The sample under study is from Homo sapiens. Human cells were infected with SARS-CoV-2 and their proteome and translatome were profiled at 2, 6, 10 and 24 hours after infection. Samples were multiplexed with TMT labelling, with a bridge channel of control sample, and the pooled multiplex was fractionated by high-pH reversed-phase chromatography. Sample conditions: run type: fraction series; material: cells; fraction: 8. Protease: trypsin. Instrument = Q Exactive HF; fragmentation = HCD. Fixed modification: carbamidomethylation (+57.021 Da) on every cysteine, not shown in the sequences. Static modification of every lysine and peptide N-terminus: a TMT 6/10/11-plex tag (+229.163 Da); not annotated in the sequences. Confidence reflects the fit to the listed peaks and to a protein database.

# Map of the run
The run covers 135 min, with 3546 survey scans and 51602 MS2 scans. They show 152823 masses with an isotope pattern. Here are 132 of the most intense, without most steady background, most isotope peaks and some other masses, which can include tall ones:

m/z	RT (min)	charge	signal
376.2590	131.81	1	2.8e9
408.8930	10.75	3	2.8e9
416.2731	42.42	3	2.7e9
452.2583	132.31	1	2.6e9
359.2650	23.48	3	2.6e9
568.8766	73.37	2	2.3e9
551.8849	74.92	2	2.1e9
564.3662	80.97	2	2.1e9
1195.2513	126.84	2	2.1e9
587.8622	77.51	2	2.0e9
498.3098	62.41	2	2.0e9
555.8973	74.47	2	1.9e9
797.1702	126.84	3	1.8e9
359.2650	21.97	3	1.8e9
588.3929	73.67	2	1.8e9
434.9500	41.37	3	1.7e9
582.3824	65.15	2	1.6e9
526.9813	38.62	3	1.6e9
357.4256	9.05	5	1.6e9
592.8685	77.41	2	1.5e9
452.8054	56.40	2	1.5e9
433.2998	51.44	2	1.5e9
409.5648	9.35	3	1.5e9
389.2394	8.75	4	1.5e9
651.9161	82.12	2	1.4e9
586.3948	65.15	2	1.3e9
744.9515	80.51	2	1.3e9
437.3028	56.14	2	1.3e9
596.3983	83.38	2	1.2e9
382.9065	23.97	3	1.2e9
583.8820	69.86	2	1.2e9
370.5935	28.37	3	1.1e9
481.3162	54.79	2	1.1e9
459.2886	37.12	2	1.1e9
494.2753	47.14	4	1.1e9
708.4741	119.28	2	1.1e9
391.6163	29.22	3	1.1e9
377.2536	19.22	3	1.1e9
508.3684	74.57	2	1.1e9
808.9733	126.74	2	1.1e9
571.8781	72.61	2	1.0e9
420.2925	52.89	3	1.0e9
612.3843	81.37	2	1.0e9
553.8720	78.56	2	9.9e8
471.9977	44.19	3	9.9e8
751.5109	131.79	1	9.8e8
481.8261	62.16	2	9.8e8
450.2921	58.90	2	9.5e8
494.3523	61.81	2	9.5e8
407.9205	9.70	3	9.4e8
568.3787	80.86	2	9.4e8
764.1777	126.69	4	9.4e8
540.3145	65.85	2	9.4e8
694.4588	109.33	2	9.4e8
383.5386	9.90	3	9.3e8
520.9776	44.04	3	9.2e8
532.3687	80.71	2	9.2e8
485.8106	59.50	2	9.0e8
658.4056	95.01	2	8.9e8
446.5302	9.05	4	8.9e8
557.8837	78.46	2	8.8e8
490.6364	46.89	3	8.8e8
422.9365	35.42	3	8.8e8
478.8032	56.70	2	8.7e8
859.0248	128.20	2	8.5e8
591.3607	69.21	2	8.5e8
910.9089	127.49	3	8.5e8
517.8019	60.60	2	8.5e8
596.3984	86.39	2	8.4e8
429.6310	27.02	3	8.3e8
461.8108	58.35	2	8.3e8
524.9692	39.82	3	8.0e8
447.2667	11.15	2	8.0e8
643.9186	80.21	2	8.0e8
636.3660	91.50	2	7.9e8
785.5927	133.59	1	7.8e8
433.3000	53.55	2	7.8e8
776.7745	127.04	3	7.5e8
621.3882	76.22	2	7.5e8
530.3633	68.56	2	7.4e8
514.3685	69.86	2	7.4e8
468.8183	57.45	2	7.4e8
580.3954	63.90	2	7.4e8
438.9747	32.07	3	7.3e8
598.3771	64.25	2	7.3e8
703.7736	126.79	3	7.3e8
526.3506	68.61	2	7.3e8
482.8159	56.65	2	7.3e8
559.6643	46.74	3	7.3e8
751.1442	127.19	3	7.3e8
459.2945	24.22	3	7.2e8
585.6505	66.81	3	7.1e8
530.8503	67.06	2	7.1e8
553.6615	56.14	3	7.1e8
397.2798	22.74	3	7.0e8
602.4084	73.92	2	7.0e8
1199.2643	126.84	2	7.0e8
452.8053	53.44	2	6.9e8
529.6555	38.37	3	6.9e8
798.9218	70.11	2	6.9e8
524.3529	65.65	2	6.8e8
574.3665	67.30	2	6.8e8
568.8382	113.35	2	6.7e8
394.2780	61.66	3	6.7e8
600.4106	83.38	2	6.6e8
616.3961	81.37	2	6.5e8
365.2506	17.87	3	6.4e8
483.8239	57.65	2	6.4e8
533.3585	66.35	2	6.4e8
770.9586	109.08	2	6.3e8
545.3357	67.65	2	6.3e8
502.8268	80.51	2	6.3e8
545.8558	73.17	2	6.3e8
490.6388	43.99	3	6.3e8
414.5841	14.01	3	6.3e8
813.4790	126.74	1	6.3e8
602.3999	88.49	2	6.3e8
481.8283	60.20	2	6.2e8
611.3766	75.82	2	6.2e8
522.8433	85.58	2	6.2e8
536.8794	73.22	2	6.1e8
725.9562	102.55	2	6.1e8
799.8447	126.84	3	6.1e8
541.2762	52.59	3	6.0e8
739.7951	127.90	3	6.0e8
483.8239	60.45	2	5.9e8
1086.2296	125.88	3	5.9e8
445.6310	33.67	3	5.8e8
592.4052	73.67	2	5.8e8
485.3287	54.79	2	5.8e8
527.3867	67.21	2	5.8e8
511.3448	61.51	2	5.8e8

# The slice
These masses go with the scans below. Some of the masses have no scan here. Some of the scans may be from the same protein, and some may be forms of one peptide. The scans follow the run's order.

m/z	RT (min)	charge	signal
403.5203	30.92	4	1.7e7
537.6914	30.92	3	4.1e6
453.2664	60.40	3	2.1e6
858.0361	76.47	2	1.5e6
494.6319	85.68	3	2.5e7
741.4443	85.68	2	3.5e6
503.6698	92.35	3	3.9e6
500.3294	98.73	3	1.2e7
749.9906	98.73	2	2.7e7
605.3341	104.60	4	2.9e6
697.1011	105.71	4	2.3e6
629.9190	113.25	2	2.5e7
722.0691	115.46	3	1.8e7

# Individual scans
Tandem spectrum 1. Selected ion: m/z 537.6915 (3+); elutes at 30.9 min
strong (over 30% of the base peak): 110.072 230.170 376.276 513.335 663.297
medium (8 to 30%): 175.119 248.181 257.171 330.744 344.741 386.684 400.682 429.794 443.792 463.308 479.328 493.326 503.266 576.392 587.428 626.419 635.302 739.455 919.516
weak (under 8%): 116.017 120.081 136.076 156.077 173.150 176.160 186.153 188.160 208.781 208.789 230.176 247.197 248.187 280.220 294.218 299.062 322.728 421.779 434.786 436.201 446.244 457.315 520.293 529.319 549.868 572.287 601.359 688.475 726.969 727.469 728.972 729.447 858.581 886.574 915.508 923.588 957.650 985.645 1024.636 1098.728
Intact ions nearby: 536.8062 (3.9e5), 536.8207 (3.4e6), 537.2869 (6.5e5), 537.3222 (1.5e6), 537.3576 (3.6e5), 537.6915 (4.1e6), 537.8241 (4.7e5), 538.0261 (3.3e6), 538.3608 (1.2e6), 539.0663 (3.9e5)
Sequence: KTPTVIHK [high, 99%]
Source protein: GTP-binding protein 4 (GTPBP4, Q9BZE4)
Labelled peaks: 110.072 (imm H) | 230.170 (intact tag) | 376.276 (y1) | 513.335 (y2) | 443.792 (b4(2+)) | 257.171 (y2(2+)) | 626.419 (y3) | 493.326 (b5(2+)) | 587.428 (b1) | 344.741 (b2(2+)) | 985.645 (b5) | 923.588 (y6) | 434.786 (b4-H2O(2+)) | 886.574 (b4) | 957.650 (a5) | 688.475 (b2) | 549.868 (b6(2+)) | 294.218 (b1(2+)) | 858.581 (a4) | 1098.728 (b6) | 1024.636 (y7)
Looks chimeric with: TDGCHAYLSK/3 at m/z 537.29, with 446.244 (b2) | 463.308 (y2) | 503.266 (b3) | 576.392 (y3) | 663.297 (b4) | 739.455 (y4)

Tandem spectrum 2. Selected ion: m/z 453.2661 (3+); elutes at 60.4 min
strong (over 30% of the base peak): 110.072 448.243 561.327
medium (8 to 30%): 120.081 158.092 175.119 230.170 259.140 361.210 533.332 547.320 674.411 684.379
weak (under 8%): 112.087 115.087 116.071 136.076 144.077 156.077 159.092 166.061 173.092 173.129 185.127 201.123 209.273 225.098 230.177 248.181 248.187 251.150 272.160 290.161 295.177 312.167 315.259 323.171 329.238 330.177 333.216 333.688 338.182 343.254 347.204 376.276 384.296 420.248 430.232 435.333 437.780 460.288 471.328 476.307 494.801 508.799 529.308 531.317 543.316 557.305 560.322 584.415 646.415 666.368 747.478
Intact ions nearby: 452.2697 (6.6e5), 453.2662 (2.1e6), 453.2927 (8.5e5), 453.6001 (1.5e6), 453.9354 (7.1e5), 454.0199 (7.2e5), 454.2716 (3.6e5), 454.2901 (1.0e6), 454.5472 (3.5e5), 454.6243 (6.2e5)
Sequence: MSLIHSIATR [high, 99%]
Source protein: Mediator of RNA polymerase II transcription subunit 23 (MED23, Q9ULK4)
Labelled peaks: 110.072 (imm H) | 448.243 (b2) | 561.327 (b3) | 547.320 (y5) | 230.170 (intact tag) | 175.119 (y1) | 533.332 (a3) | 674.411 (b4) | 361.210 (b1) | 158.092 (y1-NH3) | 684.379 (y6) | 259.140 (y2-NH3) | 173.129 (int. SL-CO) | 460.288 (y4) | 420.248 (a2) | 543.316 (b3-H2O) | 330.177 (y3-NH3) | 225.098 (int. HS) | 430.232 (b2-H2O) | 201.123 (int. SL) | 347.204 (y3) | 185.127 (int. IA) | 333.688 (y6-H2O(2+)) | 646.415 (a4) | 333.216 (a1) | 112.087 (imm R-NH3) | 173.092 (int. AT) | 666.368 (y6-H2O) | 251.150 (int. IH) | 529.308 (y5-H2O) | 338.182 (int. IHS) | 272.160 (int. SIA)

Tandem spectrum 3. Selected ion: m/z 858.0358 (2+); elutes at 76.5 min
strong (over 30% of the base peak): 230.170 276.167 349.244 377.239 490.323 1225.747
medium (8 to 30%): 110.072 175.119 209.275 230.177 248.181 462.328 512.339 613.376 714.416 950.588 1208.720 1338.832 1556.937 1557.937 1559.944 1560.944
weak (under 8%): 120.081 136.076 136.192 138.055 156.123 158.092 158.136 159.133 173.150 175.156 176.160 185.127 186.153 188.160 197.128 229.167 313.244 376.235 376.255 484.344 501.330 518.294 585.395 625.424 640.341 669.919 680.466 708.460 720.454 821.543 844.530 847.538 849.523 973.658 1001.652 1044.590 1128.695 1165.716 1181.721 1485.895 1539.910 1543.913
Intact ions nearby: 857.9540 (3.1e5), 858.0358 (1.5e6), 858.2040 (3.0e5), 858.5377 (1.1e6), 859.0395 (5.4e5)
Sequence: FIPGKPVLETR [high, 99%]
Source protein: NFU1 iron-sulfur cluster scaffold homolog, mitochondrial (NFU1, Q9UMS0)
Labelled peaks: 377.239 (b1) | 230.170 (intact tag) | 1225.747 (y9) | 349.244 (a1) | 490.323 (b2) | 276.167 (y2) | 175.119 (y1) | 462.328 (a2) | 613.376 (y9(2+)) | 512.339 (int. PGK) | 1338.832 (y10) | 1208.720 (y9-NH3) | 714.416 (y6) | 708.460 (int. PGKPV) | 821.543 (int. PGKPVL) | 1001.652 (b5) | 720.454 (b9(2+)) | 669.919 (y10(2+)) | 158.092 (y1-NH3) | 501.330 (b5(2+)) | 1128.695 (y8) | 625.424 (int. IPGK) | 849.523 (prec-NH3(2+)) | 973.658 (a5) | 197.128 (int. PV) | 120.081 (imm F) | 518.294 (y4)

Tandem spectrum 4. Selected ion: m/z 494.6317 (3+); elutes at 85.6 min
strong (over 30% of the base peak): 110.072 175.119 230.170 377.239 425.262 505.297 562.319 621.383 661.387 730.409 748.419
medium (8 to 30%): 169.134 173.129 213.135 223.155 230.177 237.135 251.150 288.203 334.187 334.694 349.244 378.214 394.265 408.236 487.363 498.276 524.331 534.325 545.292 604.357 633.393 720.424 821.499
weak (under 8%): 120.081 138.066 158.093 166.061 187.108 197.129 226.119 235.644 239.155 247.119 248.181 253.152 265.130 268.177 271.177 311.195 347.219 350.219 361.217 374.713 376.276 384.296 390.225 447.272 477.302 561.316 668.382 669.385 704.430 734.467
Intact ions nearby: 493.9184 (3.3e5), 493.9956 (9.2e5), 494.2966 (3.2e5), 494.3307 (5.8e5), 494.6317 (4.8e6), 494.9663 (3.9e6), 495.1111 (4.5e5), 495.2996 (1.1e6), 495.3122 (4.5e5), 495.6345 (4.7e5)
Sequence: FQGVSLPVHLR [high, 99%]
Source protein: Large ribosomal subunit protein mL39 (MRPL39, Q9NYK5)
Labelled peaks: 562.319 (b3) | 621.383 (y5) | 110.072 (imm H) | 505.297 (b2) | 661.387 (b4) | 175.119 (y1) | 230.170 (intact tag) | 730.409 (b5-H2O) | 425.262 (y3) | 748.419 (b5) | 377.239 (b1) | 633.393 (a4) | 524.331 (y4) | 169.134 (int. PV-CO) | 334.187 (int. PVH) | 251.150 (int. HL) | 408.236 (y3-NH3) | 821.499 (y7) | 288.203 (y2) | 349.244 (a1) | 604.357 (y5-NH3) | 223.155 (int. HL-CO) | 720.424 (a5) | 545.292 (b3-NH3) | 237.135 (int. VH) | 213.135 (y3(2+)) | 534.325 (a3) | 477.302 (a2) | 311.195 (y5(2+)) | 447.272 (int. LPVH) | 271.177 (y2-NH3) | 158.093 (y1-NH3) | 734.467 (y6) | 197.129 (int. PV) | 120.081 (imm F) | 350.219 (int. VHL) | 187.108 (int. VS)

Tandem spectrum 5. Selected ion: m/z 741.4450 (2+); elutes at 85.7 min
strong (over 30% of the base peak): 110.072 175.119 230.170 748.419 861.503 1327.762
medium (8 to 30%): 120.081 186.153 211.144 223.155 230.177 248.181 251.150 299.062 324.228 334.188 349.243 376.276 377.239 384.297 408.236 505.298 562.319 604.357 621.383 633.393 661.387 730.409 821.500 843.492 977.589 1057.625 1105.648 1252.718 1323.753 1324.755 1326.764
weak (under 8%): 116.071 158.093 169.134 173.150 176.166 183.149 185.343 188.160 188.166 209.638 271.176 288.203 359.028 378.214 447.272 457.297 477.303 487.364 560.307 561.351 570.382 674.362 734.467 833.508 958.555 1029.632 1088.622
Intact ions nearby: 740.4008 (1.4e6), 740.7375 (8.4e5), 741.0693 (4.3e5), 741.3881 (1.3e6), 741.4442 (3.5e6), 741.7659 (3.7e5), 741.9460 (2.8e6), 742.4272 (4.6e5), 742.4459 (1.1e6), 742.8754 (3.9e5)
The same neutral mass as scan 4, in a different charge state and at about the same time. Shared peaks include that scan's b3, b4, b5, y1, y2, y5, y6 and y7.
Sequence: FQGVSLPVHLR [high, 99%]
Source protein: Large ribosomal subunit protein mL39 (MRPL39, Q9NYK5)
Labelled peaks: 230.170 (intact tag) | 110.072 (imm H) | 175.119 (y1) | 748.419 (b5) | 861.503 (b6) | 377.239 (b1) | 661.387 (b4) | 251.150 (int. HL) | 349.243 (a1) | 562.319 (b3) | 977.589 (y9) | 621.383 (y5) | 1057.625 (b8) | 1105.648 (y10) | 505.298 (b2) | 730.409 (b5-H2O) | 843.492 (b6-H2O) | 408.236 (y3-NH3) | 211.144 (int. LP) | 604.357 (y5-NH3) | 223.155 (int. HL-CO) | 821.500 (y7) | 334.188 (int. PVH) | 120.081 (imm F) | 633.393 (a4) | 158.093 (y1-NH3) | 288.203 (y2) | 833.508 (a6) | 447.272 (int. LPVH) | 958.555 (b7) | 183.149 (int. LP-CO) | 1088.622 (y10-NH3) | 734.467 (y6) | 1029.632 (a8) | 271.176 (y2-NH3) | 477.303 (a2)

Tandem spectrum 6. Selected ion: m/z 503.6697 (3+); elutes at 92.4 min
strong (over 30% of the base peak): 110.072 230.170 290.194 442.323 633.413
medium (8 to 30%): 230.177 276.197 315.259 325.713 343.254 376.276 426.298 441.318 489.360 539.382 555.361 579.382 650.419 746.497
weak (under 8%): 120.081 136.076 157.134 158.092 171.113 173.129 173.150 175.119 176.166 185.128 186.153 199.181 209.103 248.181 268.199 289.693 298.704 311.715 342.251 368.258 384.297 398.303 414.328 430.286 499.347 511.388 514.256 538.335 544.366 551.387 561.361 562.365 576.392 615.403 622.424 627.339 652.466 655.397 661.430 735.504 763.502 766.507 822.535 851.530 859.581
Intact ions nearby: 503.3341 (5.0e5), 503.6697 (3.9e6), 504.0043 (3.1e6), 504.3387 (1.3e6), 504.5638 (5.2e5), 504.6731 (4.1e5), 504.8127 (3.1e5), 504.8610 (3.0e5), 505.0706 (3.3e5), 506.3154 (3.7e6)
Sequence: LVHAIIGSLK [high, 99%]
Source protein: Mediator of RNA polymerase II transcription subunit 23 (MED23, Q9ULK4)
Labelled peaks: 290.194 (b3(2+)) | 442.323 (b2) | 110.072 (imm H) | 230.170 (intact tag) | 633.413 (y4) | 579.382 (b3) | 343.254 (b1) | 376.276 (y1) | 325.713 (b4(2+)) | 650.419 (b4) | 746.497 (y5) | 489.360 (y2) | 315.259 (a1) | 576.392 (y3) | 414.328 (a2) | 551.387 (a3) | 157.134 (int. AI-CO) | 735.504 (a5) | 622.424 (a4) | 859.581 (y6) | 615.403 (y4-H2O) | 185.128 (int. AI) | 763.502 (b5) | 209.103 (int. HA) | 171.113 (int. IG)

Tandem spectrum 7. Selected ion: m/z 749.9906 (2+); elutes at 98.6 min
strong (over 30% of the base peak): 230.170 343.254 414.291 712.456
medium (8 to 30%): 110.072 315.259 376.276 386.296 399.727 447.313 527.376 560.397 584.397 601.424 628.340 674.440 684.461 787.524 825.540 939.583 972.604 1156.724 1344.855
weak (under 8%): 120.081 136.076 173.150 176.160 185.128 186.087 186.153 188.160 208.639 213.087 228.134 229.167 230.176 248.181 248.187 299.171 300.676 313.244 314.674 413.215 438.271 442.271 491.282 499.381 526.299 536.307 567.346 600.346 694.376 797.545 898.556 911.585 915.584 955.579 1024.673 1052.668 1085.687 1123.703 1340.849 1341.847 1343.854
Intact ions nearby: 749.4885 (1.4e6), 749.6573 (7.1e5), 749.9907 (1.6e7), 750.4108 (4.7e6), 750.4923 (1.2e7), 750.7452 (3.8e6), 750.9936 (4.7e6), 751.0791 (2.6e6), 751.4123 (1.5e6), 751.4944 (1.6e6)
Sequence: LALGQINIAK [high, 99%]
Source protein: GTP-binding protein 4 (GTPBP4, Q9BZE4)
Labelled peaks: 230.170 (intact tag) | 414.291 (b2) | 343.254 (b1) | 712.456 (b5) | 447.313 (y2) | 376.276 (y1) | 315.259 (a1) | 527.376 (b3) | 674.440 (y4) | 939.583 (b7) | 584.397 (b4) | 972.604 (y7) | 684.461 (a5) | 825.540 (b6) | 560.397 (y3) | 787.524 (y5) | 1156.724 (y9) | 386.296 (a2) | 499.381 (a3) | 1052.668 (b8) | 1085.687 (y8) | 299.171 (int. LGQ) | 228.134 (int. IN) | 186.087 (int. GQ) | 185.128 (int. AL) | 1024.673 (a8) | 915.584 (y6) | 797.545 (a6) | 911.585 (a7) | 1123.703 (b9) | 898.556 (y6-NH3) | 955.579 (y7-NH3) | 413.215 (int. GQIN)

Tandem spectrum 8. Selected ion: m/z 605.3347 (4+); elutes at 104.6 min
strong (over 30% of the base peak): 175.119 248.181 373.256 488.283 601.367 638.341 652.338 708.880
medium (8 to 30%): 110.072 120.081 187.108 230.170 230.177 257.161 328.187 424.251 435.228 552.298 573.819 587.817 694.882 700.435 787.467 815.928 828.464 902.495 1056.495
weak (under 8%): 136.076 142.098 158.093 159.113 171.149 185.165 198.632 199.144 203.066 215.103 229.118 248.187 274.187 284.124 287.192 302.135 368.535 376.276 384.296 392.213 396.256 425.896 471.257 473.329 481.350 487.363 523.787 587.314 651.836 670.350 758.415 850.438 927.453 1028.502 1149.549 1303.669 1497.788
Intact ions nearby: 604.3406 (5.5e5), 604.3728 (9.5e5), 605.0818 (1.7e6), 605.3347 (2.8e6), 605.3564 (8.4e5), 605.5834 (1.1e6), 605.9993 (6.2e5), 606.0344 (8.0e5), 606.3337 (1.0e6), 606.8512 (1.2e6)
Sequence: no reliable match

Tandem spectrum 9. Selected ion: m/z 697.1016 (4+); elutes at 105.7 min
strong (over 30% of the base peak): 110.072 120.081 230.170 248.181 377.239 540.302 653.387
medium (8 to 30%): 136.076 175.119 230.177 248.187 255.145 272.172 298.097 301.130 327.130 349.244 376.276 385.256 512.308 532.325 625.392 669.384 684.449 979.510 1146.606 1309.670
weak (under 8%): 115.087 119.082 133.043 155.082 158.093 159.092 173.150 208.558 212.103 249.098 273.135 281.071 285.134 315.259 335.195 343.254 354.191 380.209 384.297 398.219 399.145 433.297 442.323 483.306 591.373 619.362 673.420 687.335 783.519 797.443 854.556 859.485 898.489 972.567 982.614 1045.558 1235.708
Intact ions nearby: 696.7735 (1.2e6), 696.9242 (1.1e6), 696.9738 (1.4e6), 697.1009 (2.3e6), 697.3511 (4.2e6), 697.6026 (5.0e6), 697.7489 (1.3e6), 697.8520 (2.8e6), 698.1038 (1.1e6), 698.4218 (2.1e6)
Sequence: FYIPGGDVTCHYTFTQHFIPR [high, 99%]
Source protein: Calcium-binding and coiled-coil domain-containing protein 2 (CALCOCO2, Q13137)
Labelled peaks: 110.072 (imm H) | 540.302 (b2) | 377.239 (b1) | 230.170 (intact tag) | 653.387 (b3) | 120.081 (imm F) | 532.325 (y4) | 272.172 (y2) | 327.130 (int. PGGD) | 136.076 (imm Y) | 512.308 (a2) | 175.119 (y1) | 255.145 (y2-NH3) | 669.384 (y5) | 349.244 (a1) | 1146.606 (y9) | 979.510 (b7) | 301.130 (int. HY) | 625.392 (a3) | 385.256 (y3) | 1309.670 (y10) | 298.097 (int. CH) | 273.135 (int. HY-CO) | 155.082 (int. PG) | 212.103 (int. PGG) | 1045.558 (y8) | 133.043 (imm C(cam)) | 898.489 (y7) | 285.134 (int. HF) | 158.093 (y1-NH3) | 335.195 (y5(2+)) | 399.145 (int. TCH) | 797.443 (y6) | 398.219 (int. HFI)

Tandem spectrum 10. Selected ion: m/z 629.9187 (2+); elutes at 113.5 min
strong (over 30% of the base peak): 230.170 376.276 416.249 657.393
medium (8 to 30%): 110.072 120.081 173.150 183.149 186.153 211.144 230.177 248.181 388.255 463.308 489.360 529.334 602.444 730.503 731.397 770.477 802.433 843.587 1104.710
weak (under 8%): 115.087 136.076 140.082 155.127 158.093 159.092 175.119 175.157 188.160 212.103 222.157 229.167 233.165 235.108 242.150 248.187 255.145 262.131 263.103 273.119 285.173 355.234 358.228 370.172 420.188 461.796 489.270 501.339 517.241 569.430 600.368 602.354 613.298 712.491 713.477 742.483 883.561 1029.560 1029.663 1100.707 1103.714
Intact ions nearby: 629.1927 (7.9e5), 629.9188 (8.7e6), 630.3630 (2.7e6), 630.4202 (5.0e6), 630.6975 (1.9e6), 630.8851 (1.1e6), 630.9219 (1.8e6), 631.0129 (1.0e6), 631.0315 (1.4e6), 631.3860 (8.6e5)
Sequence: WLAGLLK [high, 99%]
Source protein: Lengsin (LGSN, Q5TDP6)
Labelled peaks: 230.170 (intact tag) | 416.249 (b1) | 376.276 (y1) | 657.393 (b4) | 388.255 (a1) | 489.360 (y2) | 529.334 (b2) | 602.444 (y3) | 843.587 (y6) | 730.503 (y5) | 770.477 (b5) | 242.150 (int. LAG) | 501.339 (a2) | 713.477 (y5-NH3) | 355.234 (int. LAGL) | 600.368 (b3) | 883.561 (b6) | 742.483 (a5) | 159.092 (imm W)

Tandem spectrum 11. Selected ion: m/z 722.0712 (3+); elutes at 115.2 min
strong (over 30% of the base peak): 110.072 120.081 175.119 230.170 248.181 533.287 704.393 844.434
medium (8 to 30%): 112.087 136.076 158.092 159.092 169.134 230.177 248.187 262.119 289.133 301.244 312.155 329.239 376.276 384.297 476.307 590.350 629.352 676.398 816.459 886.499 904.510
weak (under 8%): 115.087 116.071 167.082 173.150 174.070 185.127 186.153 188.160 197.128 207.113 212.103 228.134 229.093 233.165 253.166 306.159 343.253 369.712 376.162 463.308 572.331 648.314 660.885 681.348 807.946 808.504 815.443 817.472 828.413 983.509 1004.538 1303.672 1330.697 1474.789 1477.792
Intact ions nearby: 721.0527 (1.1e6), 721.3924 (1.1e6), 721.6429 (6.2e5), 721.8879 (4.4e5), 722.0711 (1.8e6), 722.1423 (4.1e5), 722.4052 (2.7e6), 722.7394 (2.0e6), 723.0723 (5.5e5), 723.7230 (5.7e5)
Sequence: VFNNISFLRPVDVQMR [high, 99%]
Source protein: Serine/threonine-protein kinase TBK1 (TBK1, Q9UHD2)
Labelled peaks: 230.170 (intact tag) | 120.081 (imm F) | 533.287 (y4) | 704.393 (b4) | 175.119 (y1) | 844.434 (y7) | 816.459 (b12(2+)) | 329.239 (b1) | 590.350 (b3) | 301.244 (a1) | 158.092 (y1-NH3) | 312.155 (int. PVD) | 476.307 (b2) | 169.134 (int. PV-CO) | 262.119 (int. FN) | 904.510 (b6) | 886.499 (b6-H2O) | 112.087 (imm R-NH3) | 289.133 (y2-NH3) | 676.398 (a4) | 817.472 (b5) | 197.128 (int. PV) | 1330.697 (y11-NH3) | 660.885 (b9(2+)) | 228.134 (int. NI) | 648.314 (y5) | 807.946 (b12-NH3(2+)) | 229.093 (int. NN) | 306.159 (y2) | 983.509 (y8-NH3) | 376.162 (int. FNN)

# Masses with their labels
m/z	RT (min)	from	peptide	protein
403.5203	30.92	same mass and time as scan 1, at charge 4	KTPTVIHK	GTPBP4
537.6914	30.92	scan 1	KTPTVIHK	GTPBP4
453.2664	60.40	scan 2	MSLIHSIATR	MED23
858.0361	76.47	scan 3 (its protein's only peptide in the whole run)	FIPGKPVLETR	NFU1 (rests on one peptide)
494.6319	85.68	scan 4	FQGVSLPVHLR	MRPL39
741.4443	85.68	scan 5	FQGVSLPVHLR	MRPL39
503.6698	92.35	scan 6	LVHAIIGSLK	MED23
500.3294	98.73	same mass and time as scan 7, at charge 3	LALGQINIAK	GTPBP4
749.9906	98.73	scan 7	LALGQINIAK	GTPBP4
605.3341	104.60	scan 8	no label	-
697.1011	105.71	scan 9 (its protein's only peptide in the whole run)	FYIPGGDVTCHYTFTQHFIPR	CALCOCO2 (rests on one peptide)
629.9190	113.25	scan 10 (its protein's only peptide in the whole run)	WLAGLLK	LGSN (rests on one peptide)
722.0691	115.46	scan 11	VFNNISFLRPVDVQMR	TBK1

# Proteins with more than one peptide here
- Scans 1 and 7: 2 peptides of GTP-binding protein 4 (GTPBP4, Q9BZE4). These scans cover residues 29-36 and 94-103 of its 634 residues.
- Scans 2 and 6: 2 peptides of Mediator of RNA polymerase II transcription subunit 23 (MED23, Q9ULK4). These scans cover residues 537-546 and 1026-1035 of its 1368 residues.